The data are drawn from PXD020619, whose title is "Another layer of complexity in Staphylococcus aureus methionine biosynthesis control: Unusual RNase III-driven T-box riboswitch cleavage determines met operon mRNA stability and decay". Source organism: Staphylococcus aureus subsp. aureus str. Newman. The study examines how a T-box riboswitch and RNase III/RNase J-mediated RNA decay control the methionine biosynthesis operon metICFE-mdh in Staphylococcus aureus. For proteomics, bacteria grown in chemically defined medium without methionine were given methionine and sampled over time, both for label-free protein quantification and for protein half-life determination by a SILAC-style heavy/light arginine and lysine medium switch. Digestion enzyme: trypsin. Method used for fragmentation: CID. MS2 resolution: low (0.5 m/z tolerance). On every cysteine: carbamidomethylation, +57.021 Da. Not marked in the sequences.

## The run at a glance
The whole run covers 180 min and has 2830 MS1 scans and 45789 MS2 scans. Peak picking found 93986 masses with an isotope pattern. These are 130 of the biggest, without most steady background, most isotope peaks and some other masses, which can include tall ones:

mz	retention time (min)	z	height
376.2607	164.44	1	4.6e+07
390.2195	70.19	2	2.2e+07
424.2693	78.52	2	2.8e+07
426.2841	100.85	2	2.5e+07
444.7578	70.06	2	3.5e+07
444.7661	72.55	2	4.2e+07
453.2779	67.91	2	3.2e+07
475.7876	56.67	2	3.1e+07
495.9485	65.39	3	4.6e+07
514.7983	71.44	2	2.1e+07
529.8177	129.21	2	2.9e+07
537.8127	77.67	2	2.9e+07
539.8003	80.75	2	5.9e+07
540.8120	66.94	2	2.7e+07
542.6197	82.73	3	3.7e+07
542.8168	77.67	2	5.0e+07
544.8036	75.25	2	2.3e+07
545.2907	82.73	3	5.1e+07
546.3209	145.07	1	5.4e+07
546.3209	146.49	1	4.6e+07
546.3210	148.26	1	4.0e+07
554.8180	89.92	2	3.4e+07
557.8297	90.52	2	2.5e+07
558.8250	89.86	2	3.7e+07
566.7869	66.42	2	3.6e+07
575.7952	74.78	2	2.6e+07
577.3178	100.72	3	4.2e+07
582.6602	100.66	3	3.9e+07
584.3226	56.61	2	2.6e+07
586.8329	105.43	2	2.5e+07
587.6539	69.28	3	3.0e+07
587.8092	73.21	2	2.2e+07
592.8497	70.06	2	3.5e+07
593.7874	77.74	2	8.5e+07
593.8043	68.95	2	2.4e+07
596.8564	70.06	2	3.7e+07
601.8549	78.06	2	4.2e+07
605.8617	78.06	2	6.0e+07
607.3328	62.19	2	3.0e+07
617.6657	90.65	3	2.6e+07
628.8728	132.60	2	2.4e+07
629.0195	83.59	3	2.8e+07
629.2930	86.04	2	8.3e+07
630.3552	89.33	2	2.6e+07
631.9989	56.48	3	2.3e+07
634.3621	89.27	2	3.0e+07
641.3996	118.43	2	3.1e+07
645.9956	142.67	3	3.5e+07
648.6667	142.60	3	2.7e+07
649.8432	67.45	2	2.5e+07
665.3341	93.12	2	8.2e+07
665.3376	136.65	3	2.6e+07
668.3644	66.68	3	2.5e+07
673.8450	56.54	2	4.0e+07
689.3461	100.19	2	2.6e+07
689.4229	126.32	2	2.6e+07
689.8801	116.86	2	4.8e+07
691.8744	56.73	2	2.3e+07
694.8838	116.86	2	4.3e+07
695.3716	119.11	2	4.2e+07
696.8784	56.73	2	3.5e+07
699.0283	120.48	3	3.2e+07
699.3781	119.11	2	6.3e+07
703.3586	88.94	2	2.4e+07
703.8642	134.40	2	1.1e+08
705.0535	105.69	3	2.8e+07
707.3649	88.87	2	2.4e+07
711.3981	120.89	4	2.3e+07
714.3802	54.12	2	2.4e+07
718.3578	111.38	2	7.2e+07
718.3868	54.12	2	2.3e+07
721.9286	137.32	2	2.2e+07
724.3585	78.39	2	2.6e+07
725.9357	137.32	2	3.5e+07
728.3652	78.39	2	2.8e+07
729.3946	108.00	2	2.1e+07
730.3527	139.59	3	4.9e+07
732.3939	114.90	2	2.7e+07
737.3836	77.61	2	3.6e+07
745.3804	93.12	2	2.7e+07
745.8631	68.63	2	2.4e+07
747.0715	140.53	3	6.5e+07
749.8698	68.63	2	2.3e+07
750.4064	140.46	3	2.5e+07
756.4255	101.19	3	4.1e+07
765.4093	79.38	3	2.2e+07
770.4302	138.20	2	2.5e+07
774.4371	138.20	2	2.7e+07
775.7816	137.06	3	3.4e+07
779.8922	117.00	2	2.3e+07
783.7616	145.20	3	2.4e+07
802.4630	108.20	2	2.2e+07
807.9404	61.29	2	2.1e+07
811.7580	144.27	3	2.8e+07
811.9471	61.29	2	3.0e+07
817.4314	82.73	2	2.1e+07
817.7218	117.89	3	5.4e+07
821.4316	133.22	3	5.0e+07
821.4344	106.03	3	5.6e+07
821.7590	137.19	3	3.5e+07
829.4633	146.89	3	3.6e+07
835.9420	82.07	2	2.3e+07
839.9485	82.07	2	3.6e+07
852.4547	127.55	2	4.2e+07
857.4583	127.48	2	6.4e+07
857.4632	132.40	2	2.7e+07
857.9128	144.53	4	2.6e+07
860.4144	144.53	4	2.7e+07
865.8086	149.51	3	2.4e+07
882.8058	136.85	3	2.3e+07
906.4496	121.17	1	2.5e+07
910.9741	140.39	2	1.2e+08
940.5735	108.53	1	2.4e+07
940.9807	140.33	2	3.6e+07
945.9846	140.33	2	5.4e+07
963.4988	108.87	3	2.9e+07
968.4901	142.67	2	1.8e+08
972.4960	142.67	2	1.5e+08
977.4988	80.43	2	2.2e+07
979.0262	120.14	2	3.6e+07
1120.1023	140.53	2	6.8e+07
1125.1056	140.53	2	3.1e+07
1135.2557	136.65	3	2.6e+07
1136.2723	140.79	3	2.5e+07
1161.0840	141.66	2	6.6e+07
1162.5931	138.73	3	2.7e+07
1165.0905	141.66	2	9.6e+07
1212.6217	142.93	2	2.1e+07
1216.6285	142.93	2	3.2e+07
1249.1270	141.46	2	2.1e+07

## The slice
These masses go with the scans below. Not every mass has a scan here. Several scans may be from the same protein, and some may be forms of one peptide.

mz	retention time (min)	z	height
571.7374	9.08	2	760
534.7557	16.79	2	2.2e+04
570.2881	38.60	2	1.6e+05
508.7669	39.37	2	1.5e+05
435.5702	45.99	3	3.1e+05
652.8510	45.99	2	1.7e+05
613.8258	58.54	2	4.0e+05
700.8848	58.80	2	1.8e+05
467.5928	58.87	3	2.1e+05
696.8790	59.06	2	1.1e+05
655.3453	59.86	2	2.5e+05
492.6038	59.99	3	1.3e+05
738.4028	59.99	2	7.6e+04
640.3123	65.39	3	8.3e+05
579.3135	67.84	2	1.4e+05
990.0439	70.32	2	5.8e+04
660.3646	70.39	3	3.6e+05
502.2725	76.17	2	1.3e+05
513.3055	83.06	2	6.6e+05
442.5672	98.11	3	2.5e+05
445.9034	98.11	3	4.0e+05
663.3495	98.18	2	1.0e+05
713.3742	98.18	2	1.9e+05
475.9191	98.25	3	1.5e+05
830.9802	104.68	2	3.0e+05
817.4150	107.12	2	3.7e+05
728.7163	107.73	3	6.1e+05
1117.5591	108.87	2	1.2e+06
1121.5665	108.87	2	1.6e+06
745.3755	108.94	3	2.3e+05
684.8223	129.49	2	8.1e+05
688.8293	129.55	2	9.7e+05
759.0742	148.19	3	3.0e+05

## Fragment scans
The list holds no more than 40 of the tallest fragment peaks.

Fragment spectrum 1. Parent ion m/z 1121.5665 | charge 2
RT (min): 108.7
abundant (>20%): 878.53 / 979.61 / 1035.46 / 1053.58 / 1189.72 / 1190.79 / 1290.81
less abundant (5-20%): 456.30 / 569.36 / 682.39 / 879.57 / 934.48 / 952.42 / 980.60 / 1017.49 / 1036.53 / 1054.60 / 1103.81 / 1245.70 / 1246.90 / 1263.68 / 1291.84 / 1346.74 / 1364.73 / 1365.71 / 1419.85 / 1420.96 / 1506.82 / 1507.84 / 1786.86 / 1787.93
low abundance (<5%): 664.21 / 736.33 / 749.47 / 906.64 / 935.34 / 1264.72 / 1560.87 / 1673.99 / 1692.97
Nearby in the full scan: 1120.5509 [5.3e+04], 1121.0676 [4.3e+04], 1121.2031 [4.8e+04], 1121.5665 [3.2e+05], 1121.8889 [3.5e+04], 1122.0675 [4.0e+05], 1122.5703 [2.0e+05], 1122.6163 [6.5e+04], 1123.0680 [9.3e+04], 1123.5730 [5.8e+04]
Possible peptides:
1. LGYDTGESETPITPVIIGDEK[Label:13C(6)15N(2)] (secure, 99%)
From: Putative pyridoxal phosphate-dependent acyltransferase (SAV0550, P60121)
Fragment assignments:
- 456.30: y4
- 569.36: y5
- 682.39: y6
- 736.33: b7
- 878.53: y8
- 879.57: y8 M+1
- 934.48: b9-H2O
- 935.34: b9-H2O M+1
- 952.42: b9
- 979.61: y9
- 980.60: y9 M+1
- 1035.46: b10-H2O
- 1036.53: b10-H2O M+1
- 1053.58: b10
- 1054.60: b10 M+1
- 1189.72: y11
- 1190.79: y11 M+1
- 1245.70: b12-H2O
- 1246.90: b12-H2O M+1
- 1263.68: b12
- 1264.72: b12 M+1
- 1290.81: y12
- 1291.84: y12 M+1
- 1346.74: b13-H2O
- 1364.73: b13
- 1365.71: b13 M+1
- 1419.85: y13
- 1420.96: y13 M+1
- 1506.82: y14
- 1507.84: y14 M+1
- 1560.87: b15
- 1673.99: b16
- 1692.97: y16
- 1786.86: b17
- 1787.93: b17 M+1

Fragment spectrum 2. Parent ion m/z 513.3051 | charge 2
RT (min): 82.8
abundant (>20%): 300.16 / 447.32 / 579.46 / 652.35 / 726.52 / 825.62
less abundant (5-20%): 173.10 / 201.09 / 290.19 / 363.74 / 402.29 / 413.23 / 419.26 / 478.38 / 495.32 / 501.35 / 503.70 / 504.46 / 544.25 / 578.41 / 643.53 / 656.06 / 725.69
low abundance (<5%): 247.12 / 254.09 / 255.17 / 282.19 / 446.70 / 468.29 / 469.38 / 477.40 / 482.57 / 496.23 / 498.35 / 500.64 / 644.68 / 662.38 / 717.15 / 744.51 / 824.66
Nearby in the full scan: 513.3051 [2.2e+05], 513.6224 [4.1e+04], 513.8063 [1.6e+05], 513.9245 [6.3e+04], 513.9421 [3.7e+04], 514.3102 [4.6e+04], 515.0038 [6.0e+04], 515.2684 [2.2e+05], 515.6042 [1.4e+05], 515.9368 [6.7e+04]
Possible peptides:
1. SIVFPTVPR[Label:13C(6)15N(4)] (secure, 99%)
From: Putative pyridoxal phosphate-dependent acyltransferase (SAV0550, P60121)
Fragment assignments:
- 173.10: a2
- 201.09: b2
- 290.19: y5++
- 300.16: b3
- 363.74: y6++
- 413.23: y7++
- 419.26: a4
- 447.32: b4
- 482.57: y4
- 504.46: p-H2O++
- 544.25: b5
- 579.46: y5
- 726.52: y6
- 744.51: b7
- 825.62: y7

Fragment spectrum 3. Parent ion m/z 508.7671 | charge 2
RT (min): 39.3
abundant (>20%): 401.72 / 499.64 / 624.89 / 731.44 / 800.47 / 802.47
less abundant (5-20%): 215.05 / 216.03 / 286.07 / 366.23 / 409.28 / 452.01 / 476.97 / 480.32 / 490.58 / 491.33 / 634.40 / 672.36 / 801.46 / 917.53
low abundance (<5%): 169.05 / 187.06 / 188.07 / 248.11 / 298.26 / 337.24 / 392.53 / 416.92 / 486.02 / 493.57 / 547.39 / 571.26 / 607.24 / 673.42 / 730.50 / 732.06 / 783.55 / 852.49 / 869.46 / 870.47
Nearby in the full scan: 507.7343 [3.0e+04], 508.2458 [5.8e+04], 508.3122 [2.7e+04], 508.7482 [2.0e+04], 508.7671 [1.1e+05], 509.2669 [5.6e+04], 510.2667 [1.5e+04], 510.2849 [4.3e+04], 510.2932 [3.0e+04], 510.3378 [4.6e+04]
Possible peptides:
1. VDAPSGTLEK (secure, 99%)
From: 4-hydroxy-tetrahydrodipicolinate reductase (dapB, A6QGU7)
Fragment assignments:
- 187.06: a2
- 215.05: b2
- 286.07: b3
- 366.23: y7++ or b4-NH3
- 401.72: y8++
- 499.64: p-H2O++
- 547.39: y5
- 634.40: y6
- 731.44: y7
- 802.47: y8
- 852.49: b9-H2O
- 870.47: b9
- 917.53: y9

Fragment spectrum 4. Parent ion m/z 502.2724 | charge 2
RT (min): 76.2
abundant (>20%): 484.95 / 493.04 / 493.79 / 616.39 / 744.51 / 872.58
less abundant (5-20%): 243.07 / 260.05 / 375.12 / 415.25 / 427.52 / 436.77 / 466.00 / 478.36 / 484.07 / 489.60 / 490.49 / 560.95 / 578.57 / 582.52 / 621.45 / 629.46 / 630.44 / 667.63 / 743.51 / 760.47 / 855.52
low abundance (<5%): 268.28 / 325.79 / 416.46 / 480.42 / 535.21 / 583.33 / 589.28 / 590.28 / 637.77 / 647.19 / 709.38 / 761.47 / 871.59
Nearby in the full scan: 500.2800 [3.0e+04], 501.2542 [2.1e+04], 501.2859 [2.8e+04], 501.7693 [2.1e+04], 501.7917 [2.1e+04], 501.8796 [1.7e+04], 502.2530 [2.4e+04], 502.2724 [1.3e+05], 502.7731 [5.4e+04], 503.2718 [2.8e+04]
Possible peptides:
1. MQDTIFLK[Label:13C(6)15N(2)] (secure, 99%)
From: Dihydroneopterin aldolase (folB, P56740)
Fragment assignments:
- 243.07: b2-NH3
- 260.05: b2
- 268.28: y2
- 375.12: b3
- 415.25: y3
- 436.77: y7++
- 493.04: p-H2O++
- 589.28: b5
- 629.46: y5
- 744.51: y6
- 855.52: y7-NH3
- 872.58: y7

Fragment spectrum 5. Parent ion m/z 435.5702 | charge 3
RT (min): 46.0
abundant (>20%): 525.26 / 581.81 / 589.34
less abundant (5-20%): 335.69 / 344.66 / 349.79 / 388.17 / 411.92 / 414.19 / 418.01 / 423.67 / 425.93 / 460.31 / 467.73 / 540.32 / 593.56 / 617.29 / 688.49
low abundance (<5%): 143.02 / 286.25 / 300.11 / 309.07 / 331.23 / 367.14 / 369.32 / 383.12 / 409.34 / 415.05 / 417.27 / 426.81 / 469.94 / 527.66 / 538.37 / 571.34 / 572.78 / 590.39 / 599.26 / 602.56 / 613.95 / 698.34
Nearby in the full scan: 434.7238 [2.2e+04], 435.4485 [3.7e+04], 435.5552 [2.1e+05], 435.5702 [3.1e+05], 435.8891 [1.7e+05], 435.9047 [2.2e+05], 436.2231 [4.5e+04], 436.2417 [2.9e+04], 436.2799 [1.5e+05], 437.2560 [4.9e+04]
Possible peptides:
1. AAIDTHGVGAGAVR[Label:13C(6)15N(4)] (secure, 99%)
From: Putative pyridoxal phosphate-dependent acyltransferase (SAV0550, P60121)
Fragment assignments:
- 143.02: b2
- 344.66: y11-H2O+++
- 388.17: y12+++
- 417.27: y9++
- 525.26: y11++
- 540.32: y6
- 581.81: y12++
- 617.29: y13++

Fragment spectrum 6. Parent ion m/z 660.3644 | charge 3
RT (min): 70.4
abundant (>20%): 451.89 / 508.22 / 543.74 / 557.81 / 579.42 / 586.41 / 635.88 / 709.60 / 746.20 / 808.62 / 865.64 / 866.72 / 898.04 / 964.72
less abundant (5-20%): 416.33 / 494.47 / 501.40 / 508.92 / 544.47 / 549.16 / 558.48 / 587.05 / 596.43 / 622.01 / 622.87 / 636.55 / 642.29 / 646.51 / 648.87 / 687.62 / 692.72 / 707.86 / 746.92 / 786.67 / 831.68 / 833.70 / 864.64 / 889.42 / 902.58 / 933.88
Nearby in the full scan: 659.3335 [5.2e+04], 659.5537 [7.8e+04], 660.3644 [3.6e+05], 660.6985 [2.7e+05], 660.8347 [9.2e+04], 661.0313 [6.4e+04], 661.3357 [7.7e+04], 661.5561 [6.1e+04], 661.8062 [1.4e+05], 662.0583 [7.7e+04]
Possible peptides:
1. LAEEK[Label:13C(6)15N(2)]GHEIVGVIENTPK[Label:13C(6)15N(2)] (secure, 99%)
From: 4-hydroxy-tetrahydrodipicolinate reductase (dapB, A6QGU7)
Fragment assignments:
- 451.89: b8++
- 508.22: b9++
- 557.81: b10++
- 579.42: b5
- 586.41: b11++
- 596.43: y5
- 635.88: b12++
- 692.72: b13++
- 709.60: y6
- 808.62: y7
- 833.70: y15++
- 864.64: b16++
- 865.64: y8
- 866.72: y8 M+1
- 898.04: y16++
- 902.58: b8
- 933.88: y17++
- 964.72: y9

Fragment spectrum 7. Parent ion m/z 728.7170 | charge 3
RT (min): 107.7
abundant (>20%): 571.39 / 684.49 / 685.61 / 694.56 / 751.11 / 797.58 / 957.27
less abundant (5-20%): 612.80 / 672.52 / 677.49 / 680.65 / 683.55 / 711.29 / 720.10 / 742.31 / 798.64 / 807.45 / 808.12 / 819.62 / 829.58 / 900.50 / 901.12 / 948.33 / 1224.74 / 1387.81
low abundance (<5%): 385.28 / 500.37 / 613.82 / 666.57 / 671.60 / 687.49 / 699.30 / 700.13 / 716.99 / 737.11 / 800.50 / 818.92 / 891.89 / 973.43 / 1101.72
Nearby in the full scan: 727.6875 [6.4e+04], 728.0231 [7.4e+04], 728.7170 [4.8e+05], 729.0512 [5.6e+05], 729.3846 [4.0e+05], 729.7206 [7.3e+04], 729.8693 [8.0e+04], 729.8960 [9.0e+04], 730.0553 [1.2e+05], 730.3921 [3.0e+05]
Possible peptides: unidentified

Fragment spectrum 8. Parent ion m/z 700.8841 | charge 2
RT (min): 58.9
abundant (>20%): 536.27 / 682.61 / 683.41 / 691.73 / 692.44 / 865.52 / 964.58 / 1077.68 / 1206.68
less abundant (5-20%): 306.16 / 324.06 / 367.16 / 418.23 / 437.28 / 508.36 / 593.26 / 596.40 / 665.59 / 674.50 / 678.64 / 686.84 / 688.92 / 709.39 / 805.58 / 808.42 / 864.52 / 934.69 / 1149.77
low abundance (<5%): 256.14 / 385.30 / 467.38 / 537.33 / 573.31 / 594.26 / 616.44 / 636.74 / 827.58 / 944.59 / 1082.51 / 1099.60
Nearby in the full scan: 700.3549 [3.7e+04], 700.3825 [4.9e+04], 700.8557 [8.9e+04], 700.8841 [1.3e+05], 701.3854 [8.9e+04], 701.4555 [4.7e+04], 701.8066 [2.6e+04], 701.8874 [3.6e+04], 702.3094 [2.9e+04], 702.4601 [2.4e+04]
Against scan 6, this peptide measures about 578.32 Da lighter. Shared peaks include scan 6's y5, y6, y7, y8 and y9. Moved by the same mass: that scan's b8 to 324.06 (b3 here).
Possible peptides:
1. GHEIVGVIENTPK[Label:13C(6)15N(2)] (secure, 99%)
From: 4-hydroxy-tetrahydrodipicolinate reductase (dapB, A6QGU7)
Fragment assignments:
- 306.16: b3-H2O
- 324.06: b3
- 437.28: b4
- 467.38: y4
- 508.36: a5
- 536.27: b5
- 537.33: b5 M+1
- 593.26: b6
- 596.40: y5
- 674.50: b7-H2O
- 691.73: p-H2O++
- 709.39: y6
- 805.58: b8
- 808.42: y7
- 865.52: y8
- 934.69: b9
- 964.58: y9
- 1077.68: y10
- 1149.77: b11
- 1206.68: y11

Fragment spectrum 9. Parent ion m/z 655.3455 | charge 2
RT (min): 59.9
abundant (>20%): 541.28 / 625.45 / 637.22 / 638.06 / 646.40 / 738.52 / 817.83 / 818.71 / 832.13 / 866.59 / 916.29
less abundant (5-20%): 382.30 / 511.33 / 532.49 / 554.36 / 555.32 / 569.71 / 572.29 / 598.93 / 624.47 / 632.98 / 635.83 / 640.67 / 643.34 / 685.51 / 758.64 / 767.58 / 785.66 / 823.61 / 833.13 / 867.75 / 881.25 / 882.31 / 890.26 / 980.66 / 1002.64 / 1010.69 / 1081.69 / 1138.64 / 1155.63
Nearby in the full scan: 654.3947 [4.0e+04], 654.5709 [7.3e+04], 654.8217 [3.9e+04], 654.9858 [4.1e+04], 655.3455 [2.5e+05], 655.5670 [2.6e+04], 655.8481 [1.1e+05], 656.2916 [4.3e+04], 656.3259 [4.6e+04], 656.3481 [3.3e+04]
Possible peptides:
1. LDTNQLNENIK[Label:13C(6)15N(2)] (secure, 99%)
From: Uncharacterized protein (NWMN_0905, A0A0H3KC02)
Fragment assignments:
- 382.30: y3
- 511.33: y4
- 532.49: y9-H2O++
- 541.28: y9++
- 554.36: b5-H2O
- 555.32: b5-NH3
- 572.29: b5
- 598.93: y10++
- 625.45: y5
- 646.40: p-H2O++
- 685.51: b6
- 738.52: y6
- 866.59: y7
- 867.75: y7 M+1
- 980.66: y8
- 1081.69: y9
- 1138.64: b10-NH3
- 1155.63: b10

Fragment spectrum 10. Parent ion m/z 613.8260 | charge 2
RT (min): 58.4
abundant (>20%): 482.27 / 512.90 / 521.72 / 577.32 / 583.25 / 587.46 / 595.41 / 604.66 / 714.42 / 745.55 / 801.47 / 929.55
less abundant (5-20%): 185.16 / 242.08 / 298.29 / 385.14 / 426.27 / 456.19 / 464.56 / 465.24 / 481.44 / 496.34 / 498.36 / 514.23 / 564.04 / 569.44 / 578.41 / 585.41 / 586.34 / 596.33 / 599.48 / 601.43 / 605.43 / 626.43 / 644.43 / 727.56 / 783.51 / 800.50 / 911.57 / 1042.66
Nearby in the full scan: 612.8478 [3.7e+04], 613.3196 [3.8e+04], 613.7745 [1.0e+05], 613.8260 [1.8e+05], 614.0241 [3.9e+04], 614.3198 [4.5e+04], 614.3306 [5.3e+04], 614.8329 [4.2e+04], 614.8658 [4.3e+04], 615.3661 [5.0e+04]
Possible peptides:
1. AIIQSMTPAER[Label:13C(6)15N(4)] (secure, 99%)
From: Signal recognition particle protein (ffh, A0A0H3K7R7)
Fragment assignments:
- 298.29: b3
- 385.14: y3
- 426.27: b4
- 465.24: y4-NH3 or y8++
- 482.27: y4
- 496.34: b5-NH3
- 521.72: y9++
- 569.44: y10-H2O++
- 583.25: y5
- 604.66: p-H2O++
- 626.43: b6-H2O
- 644.43: b6
- 714.42: y6
- 727.56: b7-H2O
- 745.55: b7
- 783.51: y7-H2O
- 801.47: y7
- 911.57: y8-H2O
- 929.55: y8
- 1042.66: y9 or b10

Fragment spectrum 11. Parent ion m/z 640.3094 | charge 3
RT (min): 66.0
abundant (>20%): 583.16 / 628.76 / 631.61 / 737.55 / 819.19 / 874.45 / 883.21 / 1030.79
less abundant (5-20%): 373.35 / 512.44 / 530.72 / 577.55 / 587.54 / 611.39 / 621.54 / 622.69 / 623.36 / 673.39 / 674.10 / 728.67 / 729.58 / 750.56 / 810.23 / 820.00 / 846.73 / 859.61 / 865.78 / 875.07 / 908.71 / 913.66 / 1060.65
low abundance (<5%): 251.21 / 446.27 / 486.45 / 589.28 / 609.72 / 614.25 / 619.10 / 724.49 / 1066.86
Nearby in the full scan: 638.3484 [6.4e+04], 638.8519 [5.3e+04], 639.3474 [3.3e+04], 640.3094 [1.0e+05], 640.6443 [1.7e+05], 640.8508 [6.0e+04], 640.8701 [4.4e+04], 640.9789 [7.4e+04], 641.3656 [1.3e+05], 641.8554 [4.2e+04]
Possible peptides:
1. GPQYQTAIFYTNDHQK[Label:13C(6)15N(2)] (secure, 99%)
From: Peptide methionine sulfoxide reductase MsrA 1 (msrA1, P0A081)
Fragment assignments:
- 446.27: b4
- 587.54: y9++
- 589.28: y14+++
- 621.54: y15+++
- 673.39: y11++
- 728.67: y12-H2O++ or b7-H2O
- 737.55: y12++
- 810.23: b14-H2O++ or y13-H2O++
- 819.19: y13++ or b14++
- 859.61: b8
- 883.21: y14++ or b15++
- 913.66: y7
- 1060.65: y8

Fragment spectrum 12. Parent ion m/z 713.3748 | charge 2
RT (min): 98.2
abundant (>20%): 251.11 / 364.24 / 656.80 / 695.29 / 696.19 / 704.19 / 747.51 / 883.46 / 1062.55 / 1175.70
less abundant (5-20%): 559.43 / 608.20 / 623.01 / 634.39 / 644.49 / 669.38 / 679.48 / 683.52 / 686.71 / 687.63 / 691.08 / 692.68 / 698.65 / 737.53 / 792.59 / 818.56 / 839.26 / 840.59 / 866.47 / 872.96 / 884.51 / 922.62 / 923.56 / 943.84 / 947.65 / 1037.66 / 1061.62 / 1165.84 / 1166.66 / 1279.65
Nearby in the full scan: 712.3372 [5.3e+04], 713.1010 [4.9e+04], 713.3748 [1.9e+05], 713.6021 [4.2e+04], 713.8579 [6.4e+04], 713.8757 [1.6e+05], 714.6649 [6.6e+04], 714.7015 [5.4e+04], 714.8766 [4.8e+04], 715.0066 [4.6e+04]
Possible peptides:
1. LHIDEALMNELK (secure, 99%)
From: Signal recognition particle protein (ffh, A0A0H3K7R7)
Fragment assignments:
- 251.11: b2
- 364.24: b3
- 608.20: b5
- 634.39: y5
- 656.80: y11++
- 679.48: b6
- 704.19: p-H2O++
- 747.51: y6
- 792.59: b7
- 818.56: y7
- 923.56: b8
- 947.65: y8
- 1037.66: b9
- 1062.55: y9
- 1166.66: b10
- 1175.70: y10
- 1279.65: b11

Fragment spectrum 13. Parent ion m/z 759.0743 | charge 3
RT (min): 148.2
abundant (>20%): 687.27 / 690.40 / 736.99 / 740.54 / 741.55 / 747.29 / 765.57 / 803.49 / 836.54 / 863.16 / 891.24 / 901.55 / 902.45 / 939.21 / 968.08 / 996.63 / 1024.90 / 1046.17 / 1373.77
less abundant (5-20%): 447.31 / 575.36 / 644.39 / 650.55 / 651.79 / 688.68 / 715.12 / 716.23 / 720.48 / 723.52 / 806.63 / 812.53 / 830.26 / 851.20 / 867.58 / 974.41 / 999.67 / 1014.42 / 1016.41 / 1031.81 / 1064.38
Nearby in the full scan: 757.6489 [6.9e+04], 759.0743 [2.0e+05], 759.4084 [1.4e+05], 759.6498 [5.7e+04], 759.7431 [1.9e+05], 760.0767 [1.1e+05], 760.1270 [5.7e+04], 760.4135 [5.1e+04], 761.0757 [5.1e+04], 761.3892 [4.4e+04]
Possible peptides:
1. LLNPLTLAYMGDAVLDQYVR[Label:13C(6)15N(4)] (secure, 99%)
From: Mini-ribonuclease 3 (mrnC, A0A0H3KEL2)
Fragment assignments:
- 447.31: y3
- 575.36: y4
- 651.79: b12++
- 687.27: b13++
- 690.40: y5
- 720.48: y12++
- 736.99: b14++
- 765.57: b7
- 803.49: y6
- 812.53: y14++
- 836.54: b8
- 851.20: b16++
- 863.16: y15++
- 968.08: y17++
- 996.63: b18++
- 999.67: b9
- 1024.90: y18++
- 1046.17: b19++
- 1373.77: b13

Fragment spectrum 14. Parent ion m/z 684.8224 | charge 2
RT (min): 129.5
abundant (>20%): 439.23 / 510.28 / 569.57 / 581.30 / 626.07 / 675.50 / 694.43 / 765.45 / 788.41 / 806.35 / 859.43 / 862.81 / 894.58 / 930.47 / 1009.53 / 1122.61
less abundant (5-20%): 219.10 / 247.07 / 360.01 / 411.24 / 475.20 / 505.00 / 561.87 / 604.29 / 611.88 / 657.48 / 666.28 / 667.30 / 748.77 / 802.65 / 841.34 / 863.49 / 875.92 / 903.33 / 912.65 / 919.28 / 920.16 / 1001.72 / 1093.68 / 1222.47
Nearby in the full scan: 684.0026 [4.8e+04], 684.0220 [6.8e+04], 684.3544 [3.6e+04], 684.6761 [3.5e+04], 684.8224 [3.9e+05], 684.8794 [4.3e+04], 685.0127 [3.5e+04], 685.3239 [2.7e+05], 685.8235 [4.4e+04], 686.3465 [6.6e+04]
Possible peptides:
1. DMLDEAIAAYEK (secure, 99%)
From: Putative pyridoxal phosphate-dependent acyltransferase (SAV0550, P60121)
Fragment assignments:
- 219.10: a2
- 247.07: b2
- 439.23: y3
- 475.20: b4
- 510.28: y4
- 561.87: y10++
- 581.30: y5
- 604.29: b5
- 694.43: y6
- 765.45: y7
- 788.41: b7
- 841.34: b8-H2O
- 859.43: b8
- 894.58: y8
- 930.47: b9
- 1009.53: y9
- 1122.61: y10
- 1222.47: b11

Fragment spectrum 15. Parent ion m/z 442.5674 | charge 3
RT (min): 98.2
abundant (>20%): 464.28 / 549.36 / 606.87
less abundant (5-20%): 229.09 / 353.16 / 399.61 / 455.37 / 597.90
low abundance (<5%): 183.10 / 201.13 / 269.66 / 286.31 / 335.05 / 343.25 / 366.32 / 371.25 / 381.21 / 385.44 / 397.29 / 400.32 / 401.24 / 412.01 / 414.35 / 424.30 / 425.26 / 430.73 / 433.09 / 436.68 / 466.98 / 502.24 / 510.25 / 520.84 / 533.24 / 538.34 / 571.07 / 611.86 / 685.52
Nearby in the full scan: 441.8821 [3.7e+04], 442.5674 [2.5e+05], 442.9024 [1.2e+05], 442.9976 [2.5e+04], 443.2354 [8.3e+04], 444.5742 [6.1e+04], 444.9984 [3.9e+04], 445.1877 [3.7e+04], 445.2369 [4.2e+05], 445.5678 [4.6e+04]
Possible peptides:
1. LDGLELFHPER (secure, 99%)
From: Signal recognition particle protein (ffh, A0A0H3K7R7)
Fragment assignments:
- 229.09: b2
- 343.25: y5++
- 381.21: b4-H2O
- 401.24: y3
- 436.68: p-H2O+++
- 464.28: y7++
- 520.84: y8++
- 549.36: y9++
- 597.90: y10-H2O++
- 606.87: y10++

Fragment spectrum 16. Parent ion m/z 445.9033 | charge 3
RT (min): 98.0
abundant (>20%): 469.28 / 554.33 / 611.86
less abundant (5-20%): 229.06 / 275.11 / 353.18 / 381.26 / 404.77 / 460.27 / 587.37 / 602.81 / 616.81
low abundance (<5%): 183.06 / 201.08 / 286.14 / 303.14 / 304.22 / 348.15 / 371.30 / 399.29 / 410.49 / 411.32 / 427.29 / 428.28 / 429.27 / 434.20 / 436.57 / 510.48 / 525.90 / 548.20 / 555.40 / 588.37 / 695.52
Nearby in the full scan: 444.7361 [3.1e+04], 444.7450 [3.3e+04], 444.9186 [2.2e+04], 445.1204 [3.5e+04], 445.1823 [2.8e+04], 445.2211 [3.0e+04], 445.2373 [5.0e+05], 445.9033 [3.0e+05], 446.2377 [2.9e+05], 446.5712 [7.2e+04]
Relative to scan 15, the neutral mass is about 10.01 Da heavier. Shared peaks include that scan's b2. Moved by the same mass, divided by the ion's charge: scan 15's y3 to 411.32, y5++ to 348.15, y7++ to 469.28, y8++ to 525.90, y9++ to 554.33.
Possible peptides:
1. LDGLELFHPER[Label:13C(6)15N(4)] (secure, 99%)
From: Signal recognition particle protein (ffh, A0A0H3K7R7)
Fragment assignments:
- 201.08: a2
- 229.06: b2
- 348.15: y5++
- 381.26: b4-H2O
- 404.77: y6++
- 411.32: y3
- 460.27: y7-H2O++
- 469.28: y7++
- 525.90: y8++
- 554.33: y9++
- 602.81: y10-H2O++
- 611.86: y10++

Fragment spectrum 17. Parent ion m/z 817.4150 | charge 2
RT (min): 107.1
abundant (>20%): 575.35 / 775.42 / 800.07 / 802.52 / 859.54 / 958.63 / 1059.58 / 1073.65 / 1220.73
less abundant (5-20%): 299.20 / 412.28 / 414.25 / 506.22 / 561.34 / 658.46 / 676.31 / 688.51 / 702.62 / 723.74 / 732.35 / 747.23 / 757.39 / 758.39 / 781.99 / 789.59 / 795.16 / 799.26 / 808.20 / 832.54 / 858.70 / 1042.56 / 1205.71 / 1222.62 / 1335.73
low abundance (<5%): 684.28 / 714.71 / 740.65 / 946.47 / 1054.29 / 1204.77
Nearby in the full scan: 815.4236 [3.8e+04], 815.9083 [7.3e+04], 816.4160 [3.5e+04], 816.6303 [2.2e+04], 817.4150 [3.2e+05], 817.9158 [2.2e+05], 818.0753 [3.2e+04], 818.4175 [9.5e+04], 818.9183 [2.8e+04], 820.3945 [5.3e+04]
Possible peptides:
1. AVNEFDVGNLYLNR[Label:13C(6)15N(4)] (secure, 99%)
From: 1-pyrroline-5-carboxylate dehydrogenase (rocA, A6QK44)
Fragment assignments:
- 299.20: y2
- 412.28: y3
- 414.25: b4
- 561.34: b5
- 575.35: y4
- 658.46: b6-H2O
- 676.31: b6
- 688.51: y5
- 732.35: y12++
- 757.39: b7-H2O
- 758.39: b7-NH3
- 775.42: b7
- 781.99: y13++
- 802.52: y6
- 832.54: b8
- 859.54: y7
- 946.47: b9
- 958.63: y8
- 1042.56: b10-NH3
- 1059.58: b10
- 1073.65: y9
- 1204.77: b11-H2O
- 1205.71: b11-NH3
- 1220.73: y10
- 1222.62: b11
- 1335.73: b12

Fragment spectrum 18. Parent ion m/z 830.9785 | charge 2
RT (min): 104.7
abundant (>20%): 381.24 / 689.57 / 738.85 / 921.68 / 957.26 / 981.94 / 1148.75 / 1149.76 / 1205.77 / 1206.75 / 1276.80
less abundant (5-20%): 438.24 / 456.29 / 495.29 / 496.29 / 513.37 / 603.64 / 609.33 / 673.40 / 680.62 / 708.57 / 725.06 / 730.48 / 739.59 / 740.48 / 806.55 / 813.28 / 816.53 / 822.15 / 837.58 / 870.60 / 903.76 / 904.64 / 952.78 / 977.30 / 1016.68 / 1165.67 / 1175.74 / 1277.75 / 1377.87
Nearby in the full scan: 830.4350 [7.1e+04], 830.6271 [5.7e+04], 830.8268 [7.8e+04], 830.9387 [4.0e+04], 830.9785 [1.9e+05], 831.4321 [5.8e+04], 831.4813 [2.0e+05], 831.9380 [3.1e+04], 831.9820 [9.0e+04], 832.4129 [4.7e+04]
Possible peptides:
1. ALVTAGPTIEVIDPVR[Label:13C(6)15N(4)] (secure, 99%)
From: Coenzyme A biosynthesis bifunctional protein CoaBC (coaBC, A0A0H3KCD1)
Fragment assignments:
- 381.24: y3
- 456.29: b5
- 495.29: b6-H2O
- 496.29: y4
- 513.37: b6
- 603.64: y11++
- 609.33: y5
- 680.62: y13-H2O++
- 689.57: y13++
- 708.57: y6
- 806.55: b9-H2O
- 822.15: p-H2O++
- 837.58: y7
- 1148.75: y10
- 1149.76: y10 M+1
- 1165.67: b12
- 1205.77: y11
- 1206.75: y11 M+1
- 1276.80: y12
- 1277.75: y12 M+1
- 1377.87: y13 or b14

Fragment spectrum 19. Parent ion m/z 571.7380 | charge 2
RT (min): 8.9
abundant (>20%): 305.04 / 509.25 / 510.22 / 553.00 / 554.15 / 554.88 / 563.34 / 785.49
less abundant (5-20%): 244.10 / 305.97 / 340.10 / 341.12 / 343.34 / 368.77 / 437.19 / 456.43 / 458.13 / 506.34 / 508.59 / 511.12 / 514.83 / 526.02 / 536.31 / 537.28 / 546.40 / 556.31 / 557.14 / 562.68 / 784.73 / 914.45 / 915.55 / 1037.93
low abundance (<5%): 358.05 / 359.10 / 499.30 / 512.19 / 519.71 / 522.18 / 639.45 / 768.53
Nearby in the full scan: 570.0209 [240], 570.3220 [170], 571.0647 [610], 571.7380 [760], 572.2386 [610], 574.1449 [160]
Possible peptides: no reliable match

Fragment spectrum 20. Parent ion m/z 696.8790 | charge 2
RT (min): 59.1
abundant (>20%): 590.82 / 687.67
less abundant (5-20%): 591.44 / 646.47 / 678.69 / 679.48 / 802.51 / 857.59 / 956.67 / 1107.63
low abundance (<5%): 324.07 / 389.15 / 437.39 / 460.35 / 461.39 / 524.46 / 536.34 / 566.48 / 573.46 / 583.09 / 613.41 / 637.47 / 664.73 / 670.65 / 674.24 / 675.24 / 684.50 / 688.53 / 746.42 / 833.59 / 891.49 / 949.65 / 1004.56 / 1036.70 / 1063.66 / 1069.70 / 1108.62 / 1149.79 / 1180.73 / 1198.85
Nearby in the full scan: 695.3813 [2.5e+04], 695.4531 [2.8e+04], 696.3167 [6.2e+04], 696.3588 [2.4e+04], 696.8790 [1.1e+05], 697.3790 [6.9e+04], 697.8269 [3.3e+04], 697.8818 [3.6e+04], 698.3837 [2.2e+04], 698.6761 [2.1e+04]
Relative to scan 8, the neutral mass is about 8.01 Da lighter. Recurring here: scan 8's b4, b5 and b11. Shifted by that mass: scan 8's y8 to 857.59, y9 to 956.67, y10 to 1069.70, y11 to 1198.85.
Possible peptides:
1. GHEIVGVIENTPK (secure, 99%)
From: 4-hydroxy-tetrahydrodipicolinate reductase (dapB, A6QGU7)
Fragment assignments:
- 437.39: b4
- 536.34: b5
- 590.82: y11-H2O++
- 684.50: y6-NH3
- 687.67: p-H2O++
- 857.59: y8
- 956.67: y9
- 1069.70: y10
- 1149.79: b11
- 1180.73: y11-H2O
- 1198.85: y11

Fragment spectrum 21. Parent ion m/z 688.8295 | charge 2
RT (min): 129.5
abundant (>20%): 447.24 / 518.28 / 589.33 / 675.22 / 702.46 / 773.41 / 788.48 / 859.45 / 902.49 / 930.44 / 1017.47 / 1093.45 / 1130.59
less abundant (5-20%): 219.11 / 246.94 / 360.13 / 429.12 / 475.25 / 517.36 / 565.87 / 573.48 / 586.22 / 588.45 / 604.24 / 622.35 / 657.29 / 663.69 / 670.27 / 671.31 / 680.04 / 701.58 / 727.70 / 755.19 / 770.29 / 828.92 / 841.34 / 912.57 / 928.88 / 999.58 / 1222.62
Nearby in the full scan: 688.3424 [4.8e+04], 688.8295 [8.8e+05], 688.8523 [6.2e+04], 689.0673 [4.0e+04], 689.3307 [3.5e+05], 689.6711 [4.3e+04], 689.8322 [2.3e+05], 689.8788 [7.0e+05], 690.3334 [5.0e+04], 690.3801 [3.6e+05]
Relative to scan 14, this peptide measures about 8.01 Da heavier. Shared peaks include scan 14's b2, b4, b5, b7, b8, b9 and b11. Shifted by that mass: that scan's y3 to 447.24, y4 to 518.28, y5 to 589.33, y6 to 702.46, y7 to 773.41.
Possible peptides:
1. DMLDEAIAAYEK[Label:13C(6)15N(2)] (secure, 99%)
From: Putative pyridoxal phosphate-dependent acyltransferase (SAV0550, P60121)
Fragment assignments:
- 219.11: a2
- 246.94: b2
- 360.13: b3
- 447.24: y3
- 475.25: b4
- 518.28: y4
- 565.87: y10++
- 586.22: b5-H2O
- 589.33: y5
- 604.24: b5
- 622.35: y11-H2O++
- 657.29: b6-H2O
- 675.22: b6
- 680.04: p-H2O++
- 702.46: y6
- 770.29: b7-H2O
- 773.41: y7
- 788.48: b7
- 841.34: b8-H2O
- 859.45: b8
- 902.49: y8
- 912.57: b9-H2O
- 930.44: b9
- 999.58: y9-H2O
- 1017.47: y9
- 1093.45: b10
- 1130.59: y10
- 1222.62: b11

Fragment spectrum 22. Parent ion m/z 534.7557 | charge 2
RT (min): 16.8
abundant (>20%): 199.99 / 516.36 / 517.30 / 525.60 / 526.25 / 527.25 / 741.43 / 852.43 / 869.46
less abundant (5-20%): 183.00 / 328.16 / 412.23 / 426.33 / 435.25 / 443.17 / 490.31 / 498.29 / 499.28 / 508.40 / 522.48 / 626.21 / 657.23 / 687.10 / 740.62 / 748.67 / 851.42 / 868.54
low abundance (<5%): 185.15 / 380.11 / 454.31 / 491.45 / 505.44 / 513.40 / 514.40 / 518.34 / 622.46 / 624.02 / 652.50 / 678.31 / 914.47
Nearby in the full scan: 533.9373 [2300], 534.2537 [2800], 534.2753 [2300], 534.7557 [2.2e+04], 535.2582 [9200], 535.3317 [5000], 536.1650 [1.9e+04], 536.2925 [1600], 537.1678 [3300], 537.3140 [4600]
Possible peptides:
1. AQQDVDQEK[Label:13C(6)15N(2)] (secure, 99%)
From: Signal recognition particle protein (ffh, A0A0H3K7R7)
Fragment assignments:
- 183.00: b2-NH3
- 199.99: b2
- 328.16: b3
- 412.23: y3
- 426.33: y7-H2O++ or b4-NH3
- 435.25: y7++
- 443.17: b4
- 490.31: y8-H2O++
- 499.28: y8++
- 525.60: p-H2O++
- 626.21: y5
- 657.23: b6
- 741.43: y6
- 851.42: y7-H2O
- 852.43: y7-NH3
- 869.46: y7
- 914.47: b8

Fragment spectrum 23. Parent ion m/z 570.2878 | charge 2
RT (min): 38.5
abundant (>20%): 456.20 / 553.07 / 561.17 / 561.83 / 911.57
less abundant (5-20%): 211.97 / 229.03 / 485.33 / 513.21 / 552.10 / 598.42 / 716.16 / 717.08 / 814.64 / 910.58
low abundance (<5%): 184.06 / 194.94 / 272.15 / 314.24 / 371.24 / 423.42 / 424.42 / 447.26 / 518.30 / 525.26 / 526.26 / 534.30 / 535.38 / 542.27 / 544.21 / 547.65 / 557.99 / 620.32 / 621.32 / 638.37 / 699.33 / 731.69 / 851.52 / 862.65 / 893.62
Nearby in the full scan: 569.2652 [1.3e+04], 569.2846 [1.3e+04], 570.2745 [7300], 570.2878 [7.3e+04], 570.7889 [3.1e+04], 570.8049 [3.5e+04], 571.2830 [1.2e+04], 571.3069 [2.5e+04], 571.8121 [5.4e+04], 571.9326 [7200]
Possible peptides:
1. NNPDTLNVSR[Label:13C(6)15N(4)] (secure, 99%)
From: Signal recognition particle protein (ffh, A0A0H3K7R7)
Fragment assignments:
- 211.97: b2-NH3
- 229.03: b2
- 272.15: y2
- 371.24: y3
- 456.20: y8++
- 485.33: y4
- 513.21: y9++
- 525.26: b5-NH3
- 542.27: b5
- 561.17: p-H2O++
- 598.42: y5
- 638.37: b6-NH3
- 699.33: y6
- 814.64: y7
- 851.52: b8-NH3
- 893.62: y8-H2O
- 911.57: y8

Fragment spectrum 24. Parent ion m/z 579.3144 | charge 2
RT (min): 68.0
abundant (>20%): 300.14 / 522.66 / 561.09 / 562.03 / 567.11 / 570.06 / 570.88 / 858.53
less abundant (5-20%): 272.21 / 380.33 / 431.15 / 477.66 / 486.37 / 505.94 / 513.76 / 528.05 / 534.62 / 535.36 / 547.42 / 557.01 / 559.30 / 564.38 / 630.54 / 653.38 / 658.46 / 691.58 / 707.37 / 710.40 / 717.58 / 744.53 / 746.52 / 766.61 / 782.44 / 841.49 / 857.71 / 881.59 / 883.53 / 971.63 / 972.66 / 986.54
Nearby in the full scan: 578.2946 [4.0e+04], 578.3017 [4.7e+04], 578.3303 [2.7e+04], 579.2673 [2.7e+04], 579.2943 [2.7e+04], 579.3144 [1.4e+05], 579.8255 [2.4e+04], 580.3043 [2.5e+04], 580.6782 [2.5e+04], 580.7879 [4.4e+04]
Possible peptides:
1. LWNNAQYLK[Label:13C(6)15N(2)] (secure, 99%)
From: a variant or close relative of Putative pyridoxal phosphate-dependent acyltransferase (SAV0550, P60121)
Fragment assignments:
- 272.21: a2
- 300.14: b2
- 431.15: y3
- 522.66: y8++
- 559.30: y4
- 570.06: p-H2O++
- 630.54: y5
- 710.40: b6-NH3
- 744.53: y6
- 841.49: y7-NH3
- 858.53: y7
- 986.54: b8-NH3

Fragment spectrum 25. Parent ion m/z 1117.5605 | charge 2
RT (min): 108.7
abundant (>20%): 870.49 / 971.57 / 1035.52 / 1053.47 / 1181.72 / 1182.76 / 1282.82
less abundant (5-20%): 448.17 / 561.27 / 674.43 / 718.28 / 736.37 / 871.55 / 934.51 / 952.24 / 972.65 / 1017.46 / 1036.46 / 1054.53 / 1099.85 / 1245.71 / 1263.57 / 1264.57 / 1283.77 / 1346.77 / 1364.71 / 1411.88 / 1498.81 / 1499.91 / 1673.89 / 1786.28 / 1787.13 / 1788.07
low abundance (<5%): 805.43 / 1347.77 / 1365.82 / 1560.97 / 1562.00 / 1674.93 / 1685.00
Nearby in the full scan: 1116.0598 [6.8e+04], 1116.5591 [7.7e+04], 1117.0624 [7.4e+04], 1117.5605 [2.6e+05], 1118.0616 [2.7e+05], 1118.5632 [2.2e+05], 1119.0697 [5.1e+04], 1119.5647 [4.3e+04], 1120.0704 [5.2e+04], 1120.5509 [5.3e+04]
Compared with scan 1, the neutral mass is about 8.01 Da lighter. Recurring here: scan 1's b7, b9, b10, b12, b13, b15, b16 and b17. Shifted by that mass: that scan's y4 to 448.17, y5 to 561.27, y6 to 674.43, y8 to 870.49, y9 to 971.57.
Possible peptides:
1. LGYDTGESETPITPVIIGDEK (secure, 99%)
From: Putative pyridoxal phosphate-dependent acyltransferase (SAV0550, P60121)
Fragment assignments:
- 448.17: y4
- 561.27: y5
- 674.43: y6
- 718.28: b7-H2O
- 736.37: b7
- 870.49: y8
- 871.55: y8 M+1
- 934.51: b9-H2O
- 952.24: b9
- 971.57: y9
- 972.65: y9 M+1
- 1035.52: b10-H2O
- 1053.47: b10
- 1054.53: b10 M+1
- 1181.72: y11
- 1182.76: y11 M+1
- 1245.71: b12-H2O
- 1263.57: b12
- 1264.57: b12 M+1
- 1282.82: y12
- 1283.77: y12 M+1
- 1346.77: b13-H2O
- 1347.77: b13-H2O M+1
- 1364.71: b13
- 1365.82: b13 M+1
- 1411.88: y13
- 1498.81: y14
- 1499.91: y14 M+1
- 1560.97: b15
- 1562.00: b15 M+1
- 1673.89: b16
- 1674.93: b16 M+1
- 1685.00: y16
- 1787.13: b17
- 1788.07: b17 M+1

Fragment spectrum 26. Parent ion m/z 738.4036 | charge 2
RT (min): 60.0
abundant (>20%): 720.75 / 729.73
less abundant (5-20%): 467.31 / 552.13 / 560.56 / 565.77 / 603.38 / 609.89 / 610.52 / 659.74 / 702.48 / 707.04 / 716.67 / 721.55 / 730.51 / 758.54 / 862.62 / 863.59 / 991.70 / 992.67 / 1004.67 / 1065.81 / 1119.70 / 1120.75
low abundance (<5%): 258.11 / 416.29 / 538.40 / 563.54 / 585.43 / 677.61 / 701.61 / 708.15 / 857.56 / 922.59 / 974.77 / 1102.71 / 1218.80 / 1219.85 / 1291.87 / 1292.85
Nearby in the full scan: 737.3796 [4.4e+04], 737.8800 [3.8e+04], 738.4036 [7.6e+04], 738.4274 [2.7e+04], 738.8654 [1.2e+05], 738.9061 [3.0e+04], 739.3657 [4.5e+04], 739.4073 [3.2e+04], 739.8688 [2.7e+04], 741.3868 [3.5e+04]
Possible peptides:
1. SAVVQEGQNFLKR (secure, 99%)
From: 1-pyrroline-5-carboxylate dehydrogenase (rocA, A6QK44)
Fragment assignments:
- 258.11: b3
- 416.29: y3
- 467.31: b5-H2O
- 560.56: y9++
- 563.54: y4
- 609.89: y10++
- 659.74: y11++
- 677.61: y5
- 729.73: p-H2O++
- 862.62: y7
- 863.59: y7 M+1
- 991.70: y8
- 992.67: y8 M+1
- 1102.71: y9-NH3
- 1119.70: y9
- 1120.75: y9 M+1
- 1218.80: y10
- 1219.85: y10 M+1

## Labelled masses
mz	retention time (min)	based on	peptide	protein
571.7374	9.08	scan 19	not assigned	-
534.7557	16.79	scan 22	AQQDVDQEK[Label:13C(6)15N(2)]	ffh
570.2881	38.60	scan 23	NNPDTLNVSR[Label:13C(6)15N(4)]	ffh
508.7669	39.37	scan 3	VDAPSGTLEK	dapB
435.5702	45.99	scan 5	AAIDTHGVGAGAVR[Label:13C(6)15N(4)]	SAV0550
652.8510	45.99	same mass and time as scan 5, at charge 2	AAIDTHGVGAGAVR[Label:13C(6)15N(4)]	SAV0550
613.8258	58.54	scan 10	AIIQSMTPAER[Label:13C(6)15N(4)]	ffh
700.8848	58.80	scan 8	GHEIVGVIENTPK[Label:13C(6)15N(2)]	dapB
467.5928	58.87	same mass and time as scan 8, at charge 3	GHEIVGVIENTPK[Label:13C(6)15N(2)]	dapB
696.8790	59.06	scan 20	GHEIVGVIENTPK	dapB
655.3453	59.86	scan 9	LDTNQLNENIK[Label:13C(6)15N(2)]	Uncharacterized protein (A0A0H3KC02)
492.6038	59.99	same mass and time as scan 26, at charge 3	SAVVQEGQNFLKR	rocA
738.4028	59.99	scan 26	SAVVQEGQNFLKR	rocA
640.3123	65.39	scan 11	GPQYQTAIFYTNDHQK[Label:13C(6)15N(2)]	msrA1
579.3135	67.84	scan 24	LWNNAQYLK[Label:13C(6)15N(2)]	a variant or close relative of SAV0550
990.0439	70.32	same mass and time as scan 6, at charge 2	LAEEK[Label:13C(6)15N(2)]GHEIVGVIENTPK[Label:13C(6)15N(2)]	dapB
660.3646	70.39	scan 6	LAEEK[Label:13C(6)15N(2)]GHEIVGVIENTPK[Label:13C(6)15N(2)]	dapB
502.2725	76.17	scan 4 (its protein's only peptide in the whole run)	MQDTIFLK[Label:13C(6)15N(2)]	folB (rests on one peptide)
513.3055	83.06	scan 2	SIVFPTVPR[Label:13C(6)15N(4)]	SAV0550
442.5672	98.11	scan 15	LDGLELFHPER	ffh
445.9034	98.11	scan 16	LDGLELFHPER[Label:13C(6)15N(4)]	ffh
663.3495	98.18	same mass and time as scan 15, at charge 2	LDGLELFHPER	ffh
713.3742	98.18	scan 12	LHIDEALMNELK	ffh
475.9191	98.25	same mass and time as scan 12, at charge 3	LHIDEALMNELK	ffh
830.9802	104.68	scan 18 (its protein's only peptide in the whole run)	ALVTAGPTIEVIDPVR[Label:13C(6)15N(4)]	coaBC (rests on one peptide)
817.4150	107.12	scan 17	AVNEFDVGNLYLNR[Label:13C(6)15N(4)]	rocA
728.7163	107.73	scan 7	not assigned	-
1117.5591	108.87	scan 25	LGYDTGESETPITPVIIGDEK	SAV0550
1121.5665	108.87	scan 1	LGYDTGESETPITPVIIGDEK[Label:13C(6)15N(2)]	SAV0550
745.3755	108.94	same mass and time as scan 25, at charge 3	LGYDTGESETPITPVIIGDEK	SAV0550
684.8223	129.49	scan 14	DMLDEAIAAYEK	SAV0550
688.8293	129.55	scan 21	DMLDEAIAAYEK[Label:13C(6)15N(2)]	SAV0550
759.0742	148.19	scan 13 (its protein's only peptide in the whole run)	LLNPLTLAYMGDAVLDQYVR[Label:13C(6)15N(4)]	mrnC (rests on one peptide)

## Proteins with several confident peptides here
- Scans 1, 2, 5, 14, 21, 24 and 25: 5 peptides of Putative pyridoxal phosphate-dependent acyltransferase (SAV0550, P60121) or of its close relatives.
- Scans 3, 6, 8 and 20: 3 peptides of 4-hydroxy-tetrahydrodipicolinate reductase (dapB, A6QGU7). These scans cover residues 18-35 and 140-149 of its 240 residues.
- Scans 10, 12, 15, 16, 22 and 23: 5 peptides of Signal recognition particle protein (ffh, A0A0H3K7R7). These scans cover residues 196-207, 280-290, 308-316 and 378-398 of its 455 residues.
- Scans 17 and 26: 2 peptides of 1-pyrroline-5-carboxylate dehydrogenase (rocA, A6QK44). These scans cover residues 270-282 and 458-471 of its 514 residues.